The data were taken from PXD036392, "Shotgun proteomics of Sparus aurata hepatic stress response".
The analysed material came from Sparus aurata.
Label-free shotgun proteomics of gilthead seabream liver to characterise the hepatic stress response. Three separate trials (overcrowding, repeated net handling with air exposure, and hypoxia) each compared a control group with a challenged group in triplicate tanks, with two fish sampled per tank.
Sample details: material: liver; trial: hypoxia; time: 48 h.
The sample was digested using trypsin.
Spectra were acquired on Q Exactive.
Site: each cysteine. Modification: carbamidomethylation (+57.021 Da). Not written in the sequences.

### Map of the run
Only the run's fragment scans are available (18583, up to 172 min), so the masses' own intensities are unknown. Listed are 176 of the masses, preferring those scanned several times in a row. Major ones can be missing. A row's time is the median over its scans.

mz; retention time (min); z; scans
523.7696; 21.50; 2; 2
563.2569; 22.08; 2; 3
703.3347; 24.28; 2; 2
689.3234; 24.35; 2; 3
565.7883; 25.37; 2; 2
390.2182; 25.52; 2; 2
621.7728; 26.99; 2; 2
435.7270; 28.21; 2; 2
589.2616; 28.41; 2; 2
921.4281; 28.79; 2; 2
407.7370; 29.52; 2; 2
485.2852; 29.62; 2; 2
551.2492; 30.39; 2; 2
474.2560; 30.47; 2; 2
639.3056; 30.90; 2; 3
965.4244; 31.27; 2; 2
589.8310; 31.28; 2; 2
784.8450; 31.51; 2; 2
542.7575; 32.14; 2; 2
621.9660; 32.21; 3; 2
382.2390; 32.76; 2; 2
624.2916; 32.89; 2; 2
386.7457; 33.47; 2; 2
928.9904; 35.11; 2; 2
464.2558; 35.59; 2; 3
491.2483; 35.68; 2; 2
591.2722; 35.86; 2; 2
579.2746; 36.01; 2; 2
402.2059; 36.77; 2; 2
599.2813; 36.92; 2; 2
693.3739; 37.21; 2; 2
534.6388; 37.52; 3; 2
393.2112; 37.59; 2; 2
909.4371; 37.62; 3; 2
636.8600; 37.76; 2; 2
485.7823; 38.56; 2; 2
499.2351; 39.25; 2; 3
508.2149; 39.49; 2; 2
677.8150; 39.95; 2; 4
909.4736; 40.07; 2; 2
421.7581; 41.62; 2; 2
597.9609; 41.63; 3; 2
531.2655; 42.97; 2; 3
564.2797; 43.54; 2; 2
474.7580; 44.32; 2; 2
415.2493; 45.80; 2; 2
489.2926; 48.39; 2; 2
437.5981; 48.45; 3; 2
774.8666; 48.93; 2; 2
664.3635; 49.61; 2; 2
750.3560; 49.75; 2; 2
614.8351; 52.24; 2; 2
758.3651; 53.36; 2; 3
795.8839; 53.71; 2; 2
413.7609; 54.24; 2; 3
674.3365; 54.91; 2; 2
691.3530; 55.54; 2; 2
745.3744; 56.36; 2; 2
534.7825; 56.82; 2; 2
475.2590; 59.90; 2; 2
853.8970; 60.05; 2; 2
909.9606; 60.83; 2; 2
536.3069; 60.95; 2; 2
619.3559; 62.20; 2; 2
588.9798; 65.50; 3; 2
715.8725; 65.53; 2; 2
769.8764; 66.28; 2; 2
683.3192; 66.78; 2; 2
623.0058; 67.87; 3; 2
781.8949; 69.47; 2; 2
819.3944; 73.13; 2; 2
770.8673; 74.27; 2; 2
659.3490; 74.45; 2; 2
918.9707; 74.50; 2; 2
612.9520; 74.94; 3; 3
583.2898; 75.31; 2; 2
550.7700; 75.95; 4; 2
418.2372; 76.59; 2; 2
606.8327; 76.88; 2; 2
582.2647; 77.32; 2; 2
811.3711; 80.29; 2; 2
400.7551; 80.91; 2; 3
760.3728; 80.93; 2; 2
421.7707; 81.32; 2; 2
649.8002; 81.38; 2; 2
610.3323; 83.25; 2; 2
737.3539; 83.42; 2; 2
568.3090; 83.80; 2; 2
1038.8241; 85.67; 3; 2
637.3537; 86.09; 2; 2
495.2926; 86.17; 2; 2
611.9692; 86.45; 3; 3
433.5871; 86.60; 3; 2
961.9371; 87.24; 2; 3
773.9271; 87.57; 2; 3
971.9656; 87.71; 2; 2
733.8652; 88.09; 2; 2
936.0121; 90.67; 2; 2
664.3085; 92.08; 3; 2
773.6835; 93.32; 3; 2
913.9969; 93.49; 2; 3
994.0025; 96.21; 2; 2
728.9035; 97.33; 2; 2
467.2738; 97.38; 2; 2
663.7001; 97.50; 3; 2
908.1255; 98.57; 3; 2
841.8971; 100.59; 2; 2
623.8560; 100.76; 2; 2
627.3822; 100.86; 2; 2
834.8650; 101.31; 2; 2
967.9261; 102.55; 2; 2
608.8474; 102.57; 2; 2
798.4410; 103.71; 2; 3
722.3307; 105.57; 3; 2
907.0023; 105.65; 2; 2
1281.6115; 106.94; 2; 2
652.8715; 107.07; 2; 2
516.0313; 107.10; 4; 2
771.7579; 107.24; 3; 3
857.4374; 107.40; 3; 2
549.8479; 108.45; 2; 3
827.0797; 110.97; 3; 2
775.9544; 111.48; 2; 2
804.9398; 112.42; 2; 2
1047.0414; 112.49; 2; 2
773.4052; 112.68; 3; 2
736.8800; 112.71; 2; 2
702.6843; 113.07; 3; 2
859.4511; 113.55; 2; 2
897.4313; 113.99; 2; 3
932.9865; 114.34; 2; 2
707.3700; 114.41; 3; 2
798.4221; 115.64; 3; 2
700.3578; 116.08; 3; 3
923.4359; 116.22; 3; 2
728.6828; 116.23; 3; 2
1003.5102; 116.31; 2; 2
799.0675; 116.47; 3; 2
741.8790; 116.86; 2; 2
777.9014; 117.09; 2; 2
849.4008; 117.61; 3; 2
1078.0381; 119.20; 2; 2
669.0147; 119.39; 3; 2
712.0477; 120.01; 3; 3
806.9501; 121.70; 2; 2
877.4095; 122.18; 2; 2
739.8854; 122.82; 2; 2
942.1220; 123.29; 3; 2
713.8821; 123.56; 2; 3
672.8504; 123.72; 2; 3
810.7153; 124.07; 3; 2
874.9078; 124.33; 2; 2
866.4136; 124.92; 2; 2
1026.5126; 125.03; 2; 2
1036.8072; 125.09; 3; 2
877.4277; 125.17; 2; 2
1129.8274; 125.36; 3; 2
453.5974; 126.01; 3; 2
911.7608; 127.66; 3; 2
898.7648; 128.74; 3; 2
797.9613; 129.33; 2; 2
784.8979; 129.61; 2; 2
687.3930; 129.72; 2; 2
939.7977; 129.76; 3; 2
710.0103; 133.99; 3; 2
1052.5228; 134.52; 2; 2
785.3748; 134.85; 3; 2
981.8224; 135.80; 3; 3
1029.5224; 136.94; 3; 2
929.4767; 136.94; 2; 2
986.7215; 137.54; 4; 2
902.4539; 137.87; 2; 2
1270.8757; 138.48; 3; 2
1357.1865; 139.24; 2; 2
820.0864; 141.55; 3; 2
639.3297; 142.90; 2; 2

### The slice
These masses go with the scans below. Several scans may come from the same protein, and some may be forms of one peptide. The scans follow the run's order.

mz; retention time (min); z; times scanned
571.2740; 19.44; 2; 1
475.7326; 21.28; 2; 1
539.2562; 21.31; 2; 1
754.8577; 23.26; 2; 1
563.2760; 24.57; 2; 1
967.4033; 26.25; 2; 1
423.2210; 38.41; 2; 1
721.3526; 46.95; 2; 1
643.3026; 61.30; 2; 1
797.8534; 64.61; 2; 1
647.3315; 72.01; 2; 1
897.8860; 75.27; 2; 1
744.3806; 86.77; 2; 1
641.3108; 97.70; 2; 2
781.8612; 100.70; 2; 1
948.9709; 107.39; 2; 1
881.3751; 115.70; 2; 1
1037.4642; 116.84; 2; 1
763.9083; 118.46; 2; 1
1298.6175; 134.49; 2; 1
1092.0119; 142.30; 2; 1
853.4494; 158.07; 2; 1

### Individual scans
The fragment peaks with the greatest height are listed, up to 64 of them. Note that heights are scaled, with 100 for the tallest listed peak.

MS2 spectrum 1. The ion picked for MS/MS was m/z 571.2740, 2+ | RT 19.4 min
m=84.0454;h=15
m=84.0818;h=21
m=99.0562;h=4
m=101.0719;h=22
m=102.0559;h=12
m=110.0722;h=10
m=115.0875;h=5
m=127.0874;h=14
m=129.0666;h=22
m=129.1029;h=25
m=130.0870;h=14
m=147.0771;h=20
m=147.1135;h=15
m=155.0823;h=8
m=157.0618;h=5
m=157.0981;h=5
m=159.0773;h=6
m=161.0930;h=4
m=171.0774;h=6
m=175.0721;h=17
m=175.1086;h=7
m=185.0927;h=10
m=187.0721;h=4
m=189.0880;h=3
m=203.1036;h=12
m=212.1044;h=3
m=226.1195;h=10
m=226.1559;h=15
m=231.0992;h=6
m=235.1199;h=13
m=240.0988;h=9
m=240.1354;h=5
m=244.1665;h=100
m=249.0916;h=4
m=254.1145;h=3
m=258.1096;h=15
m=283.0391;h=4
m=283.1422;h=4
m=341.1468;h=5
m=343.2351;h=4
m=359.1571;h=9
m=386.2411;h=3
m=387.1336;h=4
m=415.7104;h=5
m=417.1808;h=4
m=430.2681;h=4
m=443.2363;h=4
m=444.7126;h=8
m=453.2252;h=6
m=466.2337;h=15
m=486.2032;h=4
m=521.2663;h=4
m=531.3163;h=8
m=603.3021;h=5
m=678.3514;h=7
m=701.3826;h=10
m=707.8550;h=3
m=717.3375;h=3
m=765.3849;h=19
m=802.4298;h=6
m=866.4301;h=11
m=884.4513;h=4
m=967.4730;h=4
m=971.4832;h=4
Candidate peptides:
1) SSTTSM[+15.9949]TSVPK (90%)
Protein: 26S proteasome non-ATPase regulatory subunit 2 (PSMD2, A0A671XJV0)
Peaks accounted for:
m/z 84.0818: immonium K-NH3
m/z 129.1029: y1-H2O
m/z 130.0870: y1-NH3
m/z 147.0771: a2
m/z 147.1135: y1
m/z 157.0618: b2-H2O
m/z 175.0721: b2
m/z 226.1559: y2-H2O
m/z 244.1665: y2
m/z 258.1096: b3-H2O
m/z 343.2351: y3
m/z 359.1571: b4-H2O
m/z 430.2681: y4
m/z 531.3163: y5
m/z 678.3514: y6
m/z 701.3826: y7-CH4SO
m/z 765.3849: y7
m/z 802.4298: y8-CH4SO
m/z 866.4301: y8
m/z 967.4730: y9

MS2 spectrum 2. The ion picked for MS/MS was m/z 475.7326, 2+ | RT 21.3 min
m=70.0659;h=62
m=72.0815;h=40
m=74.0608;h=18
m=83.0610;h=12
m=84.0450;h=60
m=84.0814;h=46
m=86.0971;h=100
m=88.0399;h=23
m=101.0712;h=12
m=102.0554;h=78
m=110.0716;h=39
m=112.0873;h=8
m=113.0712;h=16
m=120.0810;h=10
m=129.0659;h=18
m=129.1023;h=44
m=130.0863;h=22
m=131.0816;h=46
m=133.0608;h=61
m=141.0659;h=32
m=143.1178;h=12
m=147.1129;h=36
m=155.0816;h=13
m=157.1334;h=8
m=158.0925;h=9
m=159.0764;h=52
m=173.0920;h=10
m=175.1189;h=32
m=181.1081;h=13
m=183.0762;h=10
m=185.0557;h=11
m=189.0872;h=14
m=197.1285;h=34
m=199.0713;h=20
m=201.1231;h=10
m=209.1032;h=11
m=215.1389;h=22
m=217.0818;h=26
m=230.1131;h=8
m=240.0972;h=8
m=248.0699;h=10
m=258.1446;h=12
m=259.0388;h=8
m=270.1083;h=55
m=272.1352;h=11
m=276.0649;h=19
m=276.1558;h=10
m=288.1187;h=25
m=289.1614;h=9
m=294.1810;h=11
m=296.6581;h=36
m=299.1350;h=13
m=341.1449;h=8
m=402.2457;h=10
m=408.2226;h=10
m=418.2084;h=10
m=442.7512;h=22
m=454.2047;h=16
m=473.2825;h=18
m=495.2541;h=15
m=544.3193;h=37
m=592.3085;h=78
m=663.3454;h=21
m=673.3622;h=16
Candidate peptides:
1) ASEAPSNFK (99%)
Protein: C-1-tetrahydrofolate synthase, cytoplasmic (MTHFD1, A0A671XDP2)
Peaks accounted for:
m/z 70.0659: immonium P
m/z 84.0450: immonium E-H2O
m/z 84.0814: immonium K-NH3
m/z 102.0554: immonium E
m/z 120.0810: immonium F
m/z 129.1023: y1-H2O
m/z 130.0863: y1-NH3
m/z 131.0816: a2
m/z 141.0659: b2-H2O
m/z 147.1129: y1
m/z 159.0764: b2
m/z 270.1083: b3-H2O
m/z 288.1187: b3
m/z 294.1810: y2
m/z 296.6581: y5++
m/z 299.1350: int(PSN)
m/z 341.1449: b4-H2O
m/z 408.2226: y3
m/z 495.2541: y4
m/z 592.3085: y5
m/z 663.3454: y6

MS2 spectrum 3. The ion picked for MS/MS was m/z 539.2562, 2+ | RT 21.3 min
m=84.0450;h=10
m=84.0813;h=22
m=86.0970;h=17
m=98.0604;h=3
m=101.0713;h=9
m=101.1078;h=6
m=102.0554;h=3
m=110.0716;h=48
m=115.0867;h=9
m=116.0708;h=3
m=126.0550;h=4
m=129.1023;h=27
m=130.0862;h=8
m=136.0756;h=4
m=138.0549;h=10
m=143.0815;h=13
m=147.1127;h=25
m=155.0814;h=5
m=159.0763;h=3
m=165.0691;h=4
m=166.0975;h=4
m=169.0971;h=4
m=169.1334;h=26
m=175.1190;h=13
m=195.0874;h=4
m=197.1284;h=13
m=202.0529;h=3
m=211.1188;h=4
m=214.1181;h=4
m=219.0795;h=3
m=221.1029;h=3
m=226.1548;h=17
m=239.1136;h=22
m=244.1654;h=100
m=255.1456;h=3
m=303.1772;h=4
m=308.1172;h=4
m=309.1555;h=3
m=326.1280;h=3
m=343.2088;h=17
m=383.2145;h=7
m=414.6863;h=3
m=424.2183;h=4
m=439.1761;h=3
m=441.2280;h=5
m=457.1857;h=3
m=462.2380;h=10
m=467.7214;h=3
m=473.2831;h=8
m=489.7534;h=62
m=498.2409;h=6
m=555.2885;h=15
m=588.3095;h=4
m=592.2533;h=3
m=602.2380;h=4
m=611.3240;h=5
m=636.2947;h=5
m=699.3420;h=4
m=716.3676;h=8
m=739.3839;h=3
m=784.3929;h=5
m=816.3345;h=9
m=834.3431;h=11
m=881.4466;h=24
Candidate peptides:
1) HTMSYVDPK (99%)
Protein: Succinate dehydrogenase [ubiquinone] flavoprotein subunit, mitochondrial (SDHA, A0A0F6MX15)
Peaks accounted for:
m/z 84.0813: immonium K-NH3
m/z 101.1078: immonium K
m/z 110.0716: immonium H
m/z 129.1023: y1-H2O
m/z 130.0862: y1-NH3
m/z 136.0756: immonium Y
m/z 147.1127: y1
m/z 211.1188: a2
m/z 221.1029: b2-H2O
m/z 226.1548: y2-H2O
m/z 239.1136: b2
m/z 244.1654: y2
m/z 439.1761: b4-H2O
m/z 457.1857: b4
m/z 602.2380: b5-H2O
m/z 816.3345: b7-H2O
m/z 834.3431: b7

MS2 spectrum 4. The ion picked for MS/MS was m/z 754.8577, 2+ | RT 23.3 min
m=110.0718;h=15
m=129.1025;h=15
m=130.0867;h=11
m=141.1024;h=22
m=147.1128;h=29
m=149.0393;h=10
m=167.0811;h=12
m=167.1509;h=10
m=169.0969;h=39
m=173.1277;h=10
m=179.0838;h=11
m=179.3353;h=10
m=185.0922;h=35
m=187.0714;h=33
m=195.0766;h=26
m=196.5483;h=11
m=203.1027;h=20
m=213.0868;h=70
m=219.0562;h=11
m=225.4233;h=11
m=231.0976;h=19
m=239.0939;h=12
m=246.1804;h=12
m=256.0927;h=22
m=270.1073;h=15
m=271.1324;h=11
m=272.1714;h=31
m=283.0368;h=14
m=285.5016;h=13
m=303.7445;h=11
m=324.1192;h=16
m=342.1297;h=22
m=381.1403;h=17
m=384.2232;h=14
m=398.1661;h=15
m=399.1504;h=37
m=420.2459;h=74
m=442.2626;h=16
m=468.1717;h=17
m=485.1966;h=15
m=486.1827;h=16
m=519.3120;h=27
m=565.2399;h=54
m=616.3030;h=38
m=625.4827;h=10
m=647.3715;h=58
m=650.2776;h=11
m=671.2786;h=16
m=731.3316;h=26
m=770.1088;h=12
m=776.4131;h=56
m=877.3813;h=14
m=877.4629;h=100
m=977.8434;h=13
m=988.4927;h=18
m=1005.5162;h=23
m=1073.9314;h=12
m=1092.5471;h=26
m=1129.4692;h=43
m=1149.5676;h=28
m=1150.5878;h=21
Candidate peptides:
1) ETEGSQTEGAVSSVK (99%)
Protein: Ribosomal RNA processing protein 1 homolog B-like (LOC115588430, A0A671XTA2)
Peaks accounted for:
m/z 129.1025: y1-H2O
m/z 130.0867: y1-NH3
m/z 147.1128: y1
m/z 187.0714: int(EG)
m/z 203.1027: a2
m/z 213.0868: b2-H2O
m/z 231.0976: b2
m/z 246.1804: y2
m/z 342.1297: b3-H2O
m/z 399.1504: b4-H2O
m/z 420.2459: y4
m/z 486.1827: b5-H2O
m/z 519.3120: y5
m/z 647.3715: y7
m/z 776.4131: y8
m/z 877.4629: y9
m/z 988.4927: y10-NH3
m/z 1005.5162: y10
m/z 1092.5471: y11
m/z 1149.5676: y12

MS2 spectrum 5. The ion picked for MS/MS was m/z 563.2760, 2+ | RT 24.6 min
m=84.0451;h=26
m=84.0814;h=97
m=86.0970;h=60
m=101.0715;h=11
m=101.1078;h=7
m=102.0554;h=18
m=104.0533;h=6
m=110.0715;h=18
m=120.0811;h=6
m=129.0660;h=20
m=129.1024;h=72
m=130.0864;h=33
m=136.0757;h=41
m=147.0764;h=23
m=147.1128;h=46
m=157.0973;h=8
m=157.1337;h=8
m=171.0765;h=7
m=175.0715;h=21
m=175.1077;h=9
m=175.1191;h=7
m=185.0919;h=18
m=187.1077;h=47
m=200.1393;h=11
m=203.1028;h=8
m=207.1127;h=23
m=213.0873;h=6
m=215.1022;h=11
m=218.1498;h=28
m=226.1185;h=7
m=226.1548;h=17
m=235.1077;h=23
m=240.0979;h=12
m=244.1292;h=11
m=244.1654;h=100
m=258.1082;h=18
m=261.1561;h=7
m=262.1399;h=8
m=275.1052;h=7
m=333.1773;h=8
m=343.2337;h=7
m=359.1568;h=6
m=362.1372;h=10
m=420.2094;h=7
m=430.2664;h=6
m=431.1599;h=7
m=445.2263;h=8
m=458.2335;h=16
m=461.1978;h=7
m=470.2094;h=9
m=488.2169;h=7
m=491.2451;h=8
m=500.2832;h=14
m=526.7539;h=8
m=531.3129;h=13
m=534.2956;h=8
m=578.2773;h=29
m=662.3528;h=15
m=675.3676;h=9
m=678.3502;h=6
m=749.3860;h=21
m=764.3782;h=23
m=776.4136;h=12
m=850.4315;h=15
Against scan 1, the neutral mass is about 16.00 Da lighter. Recurring here: that scan's b2, y1, y2, y3, y4 and y5. Moved by the same mass: scan 1's y6 to 662.3528, y7 to 749.3860, y8 to 850.4315.
Candidate peptides:
1) SSTTSMTSVPK (90%)
Protein: 26S proteasome non-ATPase regulatory subunit 2 (PSMD2, A0A671XJV0)
Peaks accounted for:
m/z 84.0814: immonium K-NH3
m/z 101.1078: immonium K
m/z 104.0533: immonium M
m/z 129.1024: y1-H2O
m/z 130.0864: y1-NH3
m/z 147.0764: a2
m/z 147.1128: y1
m/z 175.0715: b2
m/z 226.1548: y2-H2O
m/z 244.1654: y2
m/z 258.1082: b3-H2O
m/z 343.2337: y3
m/z 359.1568: b4-H2O
m/z 430.2664: y4
m/z 531.3129: y5
m/z 662.3528: y6
m/z 749.3860: y7
m/z 850.4315: y8

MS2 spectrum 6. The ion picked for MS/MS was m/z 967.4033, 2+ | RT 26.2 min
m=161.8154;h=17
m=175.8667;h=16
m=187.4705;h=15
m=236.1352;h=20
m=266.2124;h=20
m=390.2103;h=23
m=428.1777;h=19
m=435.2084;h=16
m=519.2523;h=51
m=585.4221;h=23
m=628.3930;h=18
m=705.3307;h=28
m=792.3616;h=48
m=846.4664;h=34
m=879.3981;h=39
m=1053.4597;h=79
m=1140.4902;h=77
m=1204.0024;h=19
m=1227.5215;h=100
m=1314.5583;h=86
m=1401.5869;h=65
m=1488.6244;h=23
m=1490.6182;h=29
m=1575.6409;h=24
Candidate peptides:
1) VDGSSSSSSSSSSSWEQSR (99%)
Protein: a variant or close relative of Ig-like domain-containing protein (A0A671TI55)
Peaks accounted for:
m/z 390.2103: y3
m/z 428.1777: b5-H2O
m/z 519.2523: y4
m/z 705.3307: y5
m/z 792.3616: y6
m/z 879.3981: y7
m/z 1053.4597: y9
m/z 1140.4902: y10
m/z 1227.5215: y11
m/z 1314.5583: y12
m/z 1401.5869: y13
m/z 1488.6244: y14
m/z 1575.6409: y15

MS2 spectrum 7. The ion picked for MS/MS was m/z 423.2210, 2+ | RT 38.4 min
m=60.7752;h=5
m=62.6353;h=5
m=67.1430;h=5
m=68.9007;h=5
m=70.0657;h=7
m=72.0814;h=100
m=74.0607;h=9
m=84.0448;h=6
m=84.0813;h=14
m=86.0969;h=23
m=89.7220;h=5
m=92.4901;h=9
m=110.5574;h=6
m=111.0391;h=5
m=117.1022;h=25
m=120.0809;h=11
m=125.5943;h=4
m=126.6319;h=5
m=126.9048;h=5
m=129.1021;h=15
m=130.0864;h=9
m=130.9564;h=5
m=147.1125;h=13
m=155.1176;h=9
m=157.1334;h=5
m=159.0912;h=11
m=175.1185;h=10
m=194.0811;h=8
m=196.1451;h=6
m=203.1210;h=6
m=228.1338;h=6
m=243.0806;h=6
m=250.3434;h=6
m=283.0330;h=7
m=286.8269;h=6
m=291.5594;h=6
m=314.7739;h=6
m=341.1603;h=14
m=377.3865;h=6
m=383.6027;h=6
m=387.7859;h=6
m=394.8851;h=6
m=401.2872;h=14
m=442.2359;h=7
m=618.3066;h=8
Candidate peptides: no reliable match

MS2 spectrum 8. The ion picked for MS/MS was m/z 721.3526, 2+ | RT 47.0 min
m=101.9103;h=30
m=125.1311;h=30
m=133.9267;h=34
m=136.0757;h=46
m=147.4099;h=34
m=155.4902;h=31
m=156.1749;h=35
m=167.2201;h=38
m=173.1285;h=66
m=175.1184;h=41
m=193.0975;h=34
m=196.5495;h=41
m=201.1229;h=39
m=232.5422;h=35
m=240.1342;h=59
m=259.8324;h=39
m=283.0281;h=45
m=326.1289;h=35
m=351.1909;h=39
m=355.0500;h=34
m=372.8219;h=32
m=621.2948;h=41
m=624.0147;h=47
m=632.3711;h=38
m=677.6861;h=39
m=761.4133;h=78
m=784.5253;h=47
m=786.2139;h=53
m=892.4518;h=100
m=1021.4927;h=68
Candidate peptides:
1) LSGYEMEESIKR (99%)
Protein: Annexin (ANXA5, A0A671YXJ0)
Peaks accounted for:
m/z 136.0757: immonium Y
m/z 173.1285: a2
m/z 175.1184: y1
m/z 201.1229: b2
m/z 240.1342: b3-H2O
m/z 621.2948: y10++
m/z 632.3711: y5
m/z 761.4133: y6
m/z 892.4518: y7
m/z 1021.4927: y8

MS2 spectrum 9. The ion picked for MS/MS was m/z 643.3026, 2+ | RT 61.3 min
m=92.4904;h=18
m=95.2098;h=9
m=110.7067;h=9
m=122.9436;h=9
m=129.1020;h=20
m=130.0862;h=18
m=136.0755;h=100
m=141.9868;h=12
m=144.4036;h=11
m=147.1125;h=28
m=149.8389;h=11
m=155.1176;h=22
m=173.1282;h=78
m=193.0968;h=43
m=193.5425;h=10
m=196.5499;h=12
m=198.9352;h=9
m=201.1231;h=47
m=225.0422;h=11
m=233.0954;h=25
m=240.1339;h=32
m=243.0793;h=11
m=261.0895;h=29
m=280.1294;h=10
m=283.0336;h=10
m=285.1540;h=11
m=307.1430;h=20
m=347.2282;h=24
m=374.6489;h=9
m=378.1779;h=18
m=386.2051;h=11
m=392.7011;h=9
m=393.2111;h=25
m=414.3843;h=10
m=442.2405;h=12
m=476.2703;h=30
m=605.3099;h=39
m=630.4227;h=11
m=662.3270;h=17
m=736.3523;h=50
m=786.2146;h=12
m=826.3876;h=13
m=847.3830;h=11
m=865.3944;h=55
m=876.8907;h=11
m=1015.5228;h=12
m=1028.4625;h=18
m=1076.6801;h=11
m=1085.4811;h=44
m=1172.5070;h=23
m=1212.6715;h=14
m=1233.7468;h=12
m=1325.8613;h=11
Against scan 8, the neutral mass is about 156.10 Da lighter. Shared peaks include scan 8's b2. Moved by the same mass: that scan's y5 to 476.2703 (y4 here), y6 to 605.3099 (y5 here), y7 to 736.3523 (y6 here), y8 to 865.3944 (y7 here).
Candidate peptides:
1) LSGYEMEESIK (99%)
Protein: Annexin (ANXA5, A0A671YXJ0)
Peaks accounted for:
m/z 129.1020: y1-H2O
m/z 130.0862: y1-NH3
m/z 136.0755: immonium Y
m/z 147.1125: y1
m/z 173.1282: a2
m/z 201.1231: b2
m/z 233.0954: int(EM-CO)
m/z 240.1339: b3-H2O
m/z 243.0793: int(EM-H2O)
m/z 261.0895: int(EM)
m/z 347.2282: y3
m/z 476.2703: y4
m/z 605.3099: y5
m/z 736.3523: y6
m/z 847.3830: y7-H2O
m/z 865.3944: y7
m/z 1028.4625: y8
m/z 1085.4811: y9
m/z 1172.5070: y10

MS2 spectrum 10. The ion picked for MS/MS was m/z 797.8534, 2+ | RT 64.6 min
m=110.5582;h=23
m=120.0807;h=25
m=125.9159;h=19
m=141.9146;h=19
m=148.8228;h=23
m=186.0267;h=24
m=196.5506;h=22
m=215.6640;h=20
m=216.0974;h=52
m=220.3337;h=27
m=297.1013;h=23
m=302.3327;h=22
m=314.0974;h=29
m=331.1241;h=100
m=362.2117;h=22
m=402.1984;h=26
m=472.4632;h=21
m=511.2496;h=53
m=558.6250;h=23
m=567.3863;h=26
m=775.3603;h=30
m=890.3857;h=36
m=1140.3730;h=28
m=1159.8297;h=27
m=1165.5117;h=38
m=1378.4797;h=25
Candidate peptides:
1) SQDVFQDTYYNSK (99%)
Protein: Acetylserotonin O-methyltransferase-like (ASMTL, A0A671Y0B6)
Peaks accounted for:
m/z 120.0807: immonium F
m/z 216.0974: b2
m/z 314.0974: b3-NH3
m/z 331.1241: b3
m/z 511.2496: y4
m/z 775.3603: y6
m/z 890.3857: y7
m/z 1165.5117: y9

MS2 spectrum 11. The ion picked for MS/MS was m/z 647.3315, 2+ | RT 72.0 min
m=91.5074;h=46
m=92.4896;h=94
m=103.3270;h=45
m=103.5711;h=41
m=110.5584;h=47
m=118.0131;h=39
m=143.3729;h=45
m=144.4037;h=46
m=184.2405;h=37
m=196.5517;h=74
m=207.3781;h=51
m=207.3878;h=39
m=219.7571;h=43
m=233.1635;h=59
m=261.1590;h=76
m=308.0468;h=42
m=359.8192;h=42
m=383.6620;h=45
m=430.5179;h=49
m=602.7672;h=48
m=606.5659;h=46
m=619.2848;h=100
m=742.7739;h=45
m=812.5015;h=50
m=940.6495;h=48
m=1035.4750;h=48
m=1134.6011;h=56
Candidate peptides:
1) IFLVSDPCQSK (60%)
Protein: Uncharacterized protein (A0A671Z417), if the peptide is right
Peaks accounted for:
m/z 233.1635: a2
m/z 261.1590: b2
m/z 619.2848: y5

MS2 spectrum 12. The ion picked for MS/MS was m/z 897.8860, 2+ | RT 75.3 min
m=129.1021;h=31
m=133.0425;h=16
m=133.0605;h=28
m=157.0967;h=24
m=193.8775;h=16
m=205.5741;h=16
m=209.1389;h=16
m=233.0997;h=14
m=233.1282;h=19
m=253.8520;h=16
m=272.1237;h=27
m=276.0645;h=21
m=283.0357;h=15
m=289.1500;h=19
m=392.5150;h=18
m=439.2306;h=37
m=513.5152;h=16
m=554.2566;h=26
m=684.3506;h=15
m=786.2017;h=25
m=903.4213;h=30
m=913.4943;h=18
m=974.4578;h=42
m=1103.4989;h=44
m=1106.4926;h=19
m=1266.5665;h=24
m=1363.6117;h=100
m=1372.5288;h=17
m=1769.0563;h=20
Candidate peptides:
1) GVDCPYEASYVDTYR (99%)
Protein: Amine oxidase (AOC3, A0A671UNM2)
Peaks accounted for:
m/z 129.1021: a2
m/z 133.0425: immonium C(cam)
m/z 157.0967: b2
m/z 272.1237: b3
m/z 276.0645: int(DC)
m/z 439.2306: y3
m/z 554.2566: y4
m/z 903.4213: y7
m/z 974.4578: y8
m/z 1103.4989: y9
m/z 1266.5665: y10
m/z 1363.6117: y11

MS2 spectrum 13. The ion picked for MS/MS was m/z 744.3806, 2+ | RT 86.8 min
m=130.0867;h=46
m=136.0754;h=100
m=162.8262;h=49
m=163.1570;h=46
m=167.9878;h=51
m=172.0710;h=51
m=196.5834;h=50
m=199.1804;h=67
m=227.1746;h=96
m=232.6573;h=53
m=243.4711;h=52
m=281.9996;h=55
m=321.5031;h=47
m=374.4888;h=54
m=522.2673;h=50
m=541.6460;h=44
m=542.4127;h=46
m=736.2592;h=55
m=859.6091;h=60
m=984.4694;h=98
Candidate peptides:
1) LLYNGQYFENVK (60%)
Protein: Amine oxidase (AOC3, A0A671UNM2), if the peptide is right
Peaks accounted for:
m/z 130.0867: y1-NH3
m/z 136.0754: immonium Y
m/z 199.1804: a2
m/z 227.1746: b2
m/z 984.4694: y8

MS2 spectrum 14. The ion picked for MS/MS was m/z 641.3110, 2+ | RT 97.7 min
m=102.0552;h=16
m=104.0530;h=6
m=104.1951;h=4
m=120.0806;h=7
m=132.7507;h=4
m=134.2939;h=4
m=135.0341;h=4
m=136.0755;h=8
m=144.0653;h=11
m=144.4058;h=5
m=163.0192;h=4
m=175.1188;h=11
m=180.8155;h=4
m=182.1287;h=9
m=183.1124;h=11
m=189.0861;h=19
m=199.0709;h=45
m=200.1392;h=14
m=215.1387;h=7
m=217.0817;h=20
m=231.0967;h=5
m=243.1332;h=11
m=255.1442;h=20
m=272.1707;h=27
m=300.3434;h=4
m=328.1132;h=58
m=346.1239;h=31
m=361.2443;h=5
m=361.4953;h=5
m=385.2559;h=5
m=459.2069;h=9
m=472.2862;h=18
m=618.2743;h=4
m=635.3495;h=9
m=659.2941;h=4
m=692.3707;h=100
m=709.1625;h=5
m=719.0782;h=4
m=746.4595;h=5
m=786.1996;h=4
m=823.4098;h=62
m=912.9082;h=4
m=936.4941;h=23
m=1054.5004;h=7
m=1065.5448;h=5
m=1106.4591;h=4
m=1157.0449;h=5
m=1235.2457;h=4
Candidate peptides:
1) DTELMGYSIPR (99%)
Protein: Cytochrome P450, family 2, subfamily X, polypeptide 9 (LOC115586055, A0A671VJ39)
Peaks accounted for:
m/z 102.0552: immonium E
m/z 104.0530: immonium M
m/z 136.0755: immonium Y
m/z 175.1188: y1
m/z 189.0861: a2
m/z 199.0709: b2-H2O
m/z 215.1387: int(EL-CO)
m/z 217.0817: b2
m/z 231.0967: int(TE)
m/z 243.1332: int(EL)
m/z 255.1442: y2-NH3
m/z 272.1707: y2
m/z 328.1132: b3-H2O
m/z 346.1239: b3
m/z 385.2559: y3
m/z 459.2069: b4
m/z 472.2862: y4
m/z 635.3495: y5
m/z 692.3707: y6
m/z 823.4098: y7
m/z 936.4941: y8
m/z 1065.5448: y9

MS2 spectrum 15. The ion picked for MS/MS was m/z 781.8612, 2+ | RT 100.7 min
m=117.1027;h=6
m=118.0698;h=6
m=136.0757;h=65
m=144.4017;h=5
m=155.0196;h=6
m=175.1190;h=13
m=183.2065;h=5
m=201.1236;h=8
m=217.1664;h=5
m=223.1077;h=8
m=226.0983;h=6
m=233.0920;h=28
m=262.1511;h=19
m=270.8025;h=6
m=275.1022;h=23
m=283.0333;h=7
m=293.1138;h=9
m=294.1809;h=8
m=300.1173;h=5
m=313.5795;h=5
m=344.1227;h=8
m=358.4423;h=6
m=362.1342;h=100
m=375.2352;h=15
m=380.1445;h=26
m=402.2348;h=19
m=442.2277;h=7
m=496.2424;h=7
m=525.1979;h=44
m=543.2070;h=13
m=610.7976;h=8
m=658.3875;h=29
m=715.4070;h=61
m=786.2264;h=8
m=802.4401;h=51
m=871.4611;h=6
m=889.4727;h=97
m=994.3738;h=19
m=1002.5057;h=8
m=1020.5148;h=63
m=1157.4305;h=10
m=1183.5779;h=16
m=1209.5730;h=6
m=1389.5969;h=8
Candidate peptides:
1) [+42.0106]-SYSYMSSGPSVISR (99%)
Protein: Keratin 15 (krt94, A0A671TYG4) (or a close relative)
Peaks accounted for:
m/z 136.0757: immonium Y
m/z 175.1190: y1
m/z 201.1236: int(IS)
m/z 262.1511: y2
m/z 275.1022: b2-H2O
m/z 293.1138: b2
m/z 362.1342: b3-H2O
m/z 375.2352: y3
m/z 380.1445: b3
m/z 525.1979: b4-H2O
m/z 543.2070: b4
m/z 658.3875: y6
m/z 715.4070: y7
m/z 802.4401: y8
m/z 871.4611: y9-H2O
m/z 889.4727: y9
m/z 1002.5057: y10-H2O
m/z 1020.5148: y10
m/z 1183.5779: y11

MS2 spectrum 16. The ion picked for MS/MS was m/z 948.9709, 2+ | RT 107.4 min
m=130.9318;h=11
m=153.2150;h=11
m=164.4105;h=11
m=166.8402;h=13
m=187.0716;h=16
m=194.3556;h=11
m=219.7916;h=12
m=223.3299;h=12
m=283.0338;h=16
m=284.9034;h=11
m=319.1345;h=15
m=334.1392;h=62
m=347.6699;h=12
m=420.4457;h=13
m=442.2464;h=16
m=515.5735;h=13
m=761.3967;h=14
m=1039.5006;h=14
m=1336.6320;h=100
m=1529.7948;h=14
Candidate peptides:
1) GEFVKPEAFMPFSTGPR (90%)
Protein: Cytochrome P450, family 2, subfamily X, polypeptide 9 (LOC115586055, A0A671VJ39)
Peaks accounted for:
m/z 187.0716: b2
m/z 334.1392: b3
m/z 761.3967: y7
m/z 1039.5006: y9
m/z 1336.6320: y12

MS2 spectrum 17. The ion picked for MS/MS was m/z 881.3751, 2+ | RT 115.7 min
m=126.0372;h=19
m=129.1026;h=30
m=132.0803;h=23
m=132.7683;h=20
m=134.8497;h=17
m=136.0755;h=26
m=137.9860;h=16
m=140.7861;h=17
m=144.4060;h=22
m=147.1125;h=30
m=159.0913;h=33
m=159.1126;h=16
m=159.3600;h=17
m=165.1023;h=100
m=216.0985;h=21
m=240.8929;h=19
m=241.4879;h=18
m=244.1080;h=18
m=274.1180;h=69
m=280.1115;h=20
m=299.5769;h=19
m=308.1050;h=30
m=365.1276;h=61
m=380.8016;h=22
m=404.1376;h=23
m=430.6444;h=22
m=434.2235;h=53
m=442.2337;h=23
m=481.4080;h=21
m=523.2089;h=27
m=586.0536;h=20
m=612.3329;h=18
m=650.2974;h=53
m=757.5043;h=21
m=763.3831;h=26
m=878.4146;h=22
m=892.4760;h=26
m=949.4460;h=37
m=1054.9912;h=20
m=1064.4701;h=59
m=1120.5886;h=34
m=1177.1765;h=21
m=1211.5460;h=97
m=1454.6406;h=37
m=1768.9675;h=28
Candidate peptides:
1) FCGWFDADLSETGEK (99%)
Protein: Phosphoglycerate mutase (LOC115596456, A0A671YQM0)
Peaks accounted for:
m/z 129.1026: y1-H2O
m/z 147.1125: y1
m/z 159.0913: immonium W
m/z 244.1080: int(GW)
m/z 280.1115: a2
m/z 308.1050: b2
m/z 365.1276: b3
m/z 404.1376: int(CGW)
m/z 434.2235: y4
m/z 650.2974: y6
m/z 763.3831: y7
m/z 878.4146: y8
m/z 949.4460: y9
m/z 1064.4701: y10
m/z 1211.5460: y11
m/z 1454.6406: y13

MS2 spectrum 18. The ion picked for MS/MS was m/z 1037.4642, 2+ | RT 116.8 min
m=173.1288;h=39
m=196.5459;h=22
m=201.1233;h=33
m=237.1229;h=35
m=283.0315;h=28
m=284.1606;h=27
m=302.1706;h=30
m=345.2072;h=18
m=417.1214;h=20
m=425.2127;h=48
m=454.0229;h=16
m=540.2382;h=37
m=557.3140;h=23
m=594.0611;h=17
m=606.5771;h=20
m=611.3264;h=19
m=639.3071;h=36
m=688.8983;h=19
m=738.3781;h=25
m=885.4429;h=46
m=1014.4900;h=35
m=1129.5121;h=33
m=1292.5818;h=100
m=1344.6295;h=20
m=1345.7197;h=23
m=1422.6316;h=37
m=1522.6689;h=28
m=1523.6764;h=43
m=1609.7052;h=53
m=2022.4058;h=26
Candidate peptides:
1) SLTYSTEYDEFVVDSYR (99%)
Protein: Malic enzyme (ME1, A0A671WGN2)
Peaks accounted for:
m/z 173.1288: a2
m/z 201.1233: b2
m/z 284.1606: b3-H2O
m/z 302.1706: b3
m/z 425.2127: y3
m/z 540.2382: y4
m/z 639.3071: y5
m/z 738.3781: y6
m/z 885.4429: y7
m/z 1014.4900: y8
m/z 1129.5121: y9
m/z 1292.5818: y10
m/z 1522.6689: y12
m/z 1523.6764: y12 iso1
m/z 1609.7052: y13

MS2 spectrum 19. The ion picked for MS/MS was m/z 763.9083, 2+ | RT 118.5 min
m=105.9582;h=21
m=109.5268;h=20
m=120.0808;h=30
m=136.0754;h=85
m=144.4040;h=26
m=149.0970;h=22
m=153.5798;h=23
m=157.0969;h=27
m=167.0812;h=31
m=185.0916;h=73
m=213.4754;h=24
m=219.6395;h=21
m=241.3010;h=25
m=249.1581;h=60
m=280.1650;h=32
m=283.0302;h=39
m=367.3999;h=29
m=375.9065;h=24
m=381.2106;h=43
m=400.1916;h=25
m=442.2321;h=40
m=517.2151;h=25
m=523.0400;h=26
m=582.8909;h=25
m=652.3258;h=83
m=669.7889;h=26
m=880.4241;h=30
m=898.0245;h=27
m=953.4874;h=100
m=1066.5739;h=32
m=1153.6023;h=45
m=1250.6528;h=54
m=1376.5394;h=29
Candidate peptides:
1) LYPSLSTIGDVSFK (90%)
Protein: Malic enzyme (ME1, A0A671WGN2)
Peaks accounted for:
m/z 120.0808: immonium F
m/z 136.0754: immonium Y
m/z 157.0969: int(PS-CO)
m/z 167.0812: int(PS-H2O)
m/z 185.0916: int(PS)
m/z 249.1581: a2
m/z 381.2106: y3
m/z 652.3258: y6
m/z 953.4874: y9
m/z 1066.5739: y10
m/z 1153.6023: y11
m/z 1250.6528: y12

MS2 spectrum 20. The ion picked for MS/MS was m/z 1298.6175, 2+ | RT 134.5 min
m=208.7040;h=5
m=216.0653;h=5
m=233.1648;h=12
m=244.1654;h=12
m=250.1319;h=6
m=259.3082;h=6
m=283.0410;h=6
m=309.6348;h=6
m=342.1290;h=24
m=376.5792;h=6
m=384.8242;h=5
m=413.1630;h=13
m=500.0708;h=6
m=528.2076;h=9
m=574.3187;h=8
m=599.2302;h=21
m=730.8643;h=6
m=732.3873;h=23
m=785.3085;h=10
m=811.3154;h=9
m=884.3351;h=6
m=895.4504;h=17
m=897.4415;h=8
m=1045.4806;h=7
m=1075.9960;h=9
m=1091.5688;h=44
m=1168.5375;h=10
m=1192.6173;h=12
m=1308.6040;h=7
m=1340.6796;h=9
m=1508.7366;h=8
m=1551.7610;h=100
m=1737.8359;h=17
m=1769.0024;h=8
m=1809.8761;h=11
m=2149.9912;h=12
Candidate peptides:
1) FIWPEDAGEPDFTPVYGTTQTPK (90%)
Protein: Cytochrome P450, family 2, subfamily X, polypeptide 9 (LOC115586055, A0A671VJ39)
Peaks accounted for:
m/z 233.1648: a2
m/z 244.1654: y2
m/z 342.1290: int(PED)
m/z 413.1630: int(PEDA)
m/z 528.2076: int(WPED)
m/z 574.3187: y5
m/z 599.2302: int(PEDAGE)
m/z 732.3873: y7
m/z 895.4504: y8
m/z 1091.5688: y10
m/z 1168.5375: y21++
m/z 1192.6173: y11
m/z 1551.7610: y14
m/z 1737.8359: y16
m/z 2149.9912: y20

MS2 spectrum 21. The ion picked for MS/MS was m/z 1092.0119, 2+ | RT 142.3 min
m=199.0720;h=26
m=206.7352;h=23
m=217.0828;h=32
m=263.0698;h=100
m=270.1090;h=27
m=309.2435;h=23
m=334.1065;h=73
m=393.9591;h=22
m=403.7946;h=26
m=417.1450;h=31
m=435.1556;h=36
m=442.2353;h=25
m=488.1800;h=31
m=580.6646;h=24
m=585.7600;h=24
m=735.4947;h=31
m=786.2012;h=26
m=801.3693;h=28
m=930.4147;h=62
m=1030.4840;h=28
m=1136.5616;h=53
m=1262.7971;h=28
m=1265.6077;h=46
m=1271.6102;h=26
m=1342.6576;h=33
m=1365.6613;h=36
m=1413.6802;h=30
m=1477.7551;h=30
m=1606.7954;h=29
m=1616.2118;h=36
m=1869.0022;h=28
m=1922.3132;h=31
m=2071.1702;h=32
Candidate peptides:
1) M[+15.9949]DATAAELVEERDTALDFLG (90%)
Protein: Malate dehydrogenase (MDH1, A0A671TE49)
Peaks accounted for:
m/z 199.0720: b2-CH4SO
m/z 217.0828: int(DT)
m/z 263.0698: b2
m/z 270.1090: b3-CH4SO
m/z 334.1065: b3
m/z 417.1450: b4-H2O
m/z 435.1556: b4
m/z 488.1800: b5-H2O
m/z 1136.5616: y10
m/z 1265.6077: y11
m/z 1477.7551: y13
m/z 1606.7954: y14

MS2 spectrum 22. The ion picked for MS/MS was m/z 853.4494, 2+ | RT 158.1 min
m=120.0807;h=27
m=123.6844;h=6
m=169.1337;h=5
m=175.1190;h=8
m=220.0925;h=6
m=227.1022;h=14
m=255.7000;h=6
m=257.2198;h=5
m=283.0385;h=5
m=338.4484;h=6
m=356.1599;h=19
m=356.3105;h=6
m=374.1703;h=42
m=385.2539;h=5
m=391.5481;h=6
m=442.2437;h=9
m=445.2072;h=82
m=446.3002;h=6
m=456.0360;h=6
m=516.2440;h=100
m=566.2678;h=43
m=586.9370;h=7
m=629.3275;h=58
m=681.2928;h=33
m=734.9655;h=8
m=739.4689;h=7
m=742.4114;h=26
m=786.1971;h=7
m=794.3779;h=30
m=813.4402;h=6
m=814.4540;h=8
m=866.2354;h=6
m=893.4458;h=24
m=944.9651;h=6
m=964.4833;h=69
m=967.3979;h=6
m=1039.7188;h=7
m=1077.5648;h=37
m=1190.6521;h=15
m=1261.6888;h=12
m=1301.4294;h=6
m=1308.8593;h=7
Candidate peptides: not identified

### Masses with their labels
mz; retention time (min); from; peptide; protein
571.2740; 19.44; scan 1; SSTTSM[+15.9949]TSVPK; PSMD2
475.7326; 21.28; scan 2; ASEAPSNFK; MTHFD1
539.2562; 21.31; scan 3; HTMSYVDPK; SDHA
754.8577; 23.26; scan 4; ETEGSQTEGAVSSVK; Ribosomal RNA processing protein 1 homolog B-like (A0A671XTA2)
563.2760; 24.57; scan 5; SSTTSMTSVPK; PSMD2
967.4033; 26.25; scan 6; VDGSSSSSSSSSSSWEQSR; a variant or close relative of Ig-like domain-containing protein (A0A671TI55)
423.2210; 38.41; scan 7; no label; -
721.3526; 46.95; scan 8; LSGYEMEESIKR; ANXA5
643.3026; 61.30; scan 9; LSGYEMEESIK; ANXA5
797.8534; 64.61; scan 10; SQDVFQDTYYNSK; ASMTL
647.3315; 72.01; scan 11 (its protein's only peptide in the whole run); IFLVSDPCQSK (uncertain); Uncharacterized protein (A0A671Z417), if the peptide is right (rests on one peptide)
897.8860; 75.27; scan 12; GVDCPYEASYVDTYR; AOC3
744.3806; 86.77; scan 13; LLYNGQYFENVK (uncertain); AOC3, if the peptide is right
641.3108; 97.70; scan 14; DTELMGYSIPR; Cytochrome P450, family 2, subfamily X, polypeptide 9 (A0A671VJ39)
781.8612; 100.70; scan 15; [+42.0106]-SYSYMSSGPSVISR; krt94 (or a close relative)
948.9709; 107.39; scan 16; GEFVKPEAFMPFSTGPR; Cytochrome P450, family 2, subfamily X, polypeptide 9 (A0A671VJ39)
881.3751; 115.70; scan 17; FCGWFDADLSETGEK; Phosphoglycerate mutase (A0A671YQM0)
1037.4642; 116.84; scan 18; SLTYSTEYDEFVVDSYR; ME1
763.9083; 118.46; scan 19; LYPSLSTIGDVSFK; ME1
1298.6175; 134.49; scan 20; FIWPEDAGEPDFTPVYGTTQTPK; Cytochrome P450, family 2, subfamily X, polypeptide 9 (A0A671VJ39)
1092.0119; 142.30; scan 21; M[+15.9949]DATAAELVEERDTALDFLG; MDH1
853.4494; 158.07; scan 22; no label; -

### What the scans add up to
- Scans 8 and 9: 2 peptides of Annexin (ANXA5, A0A671YXJ0). These scans cover residues 212-223 of its 317 residues.
- Scans 14, 16 and 20: 3 peptides of Cytochrome P450, family 2, subfamily X, polypeptide 9 (LOC115586055, A0A671VJ39). These scans cover residues 378-388, 422-438 and 463-485 of its 494 residues.
- Scans 18 and 19: 2 peptides of Malic enzyme (ME1, A0A671WGN2). These scans cover residues 542-555 and 584-600 of its 613 residues.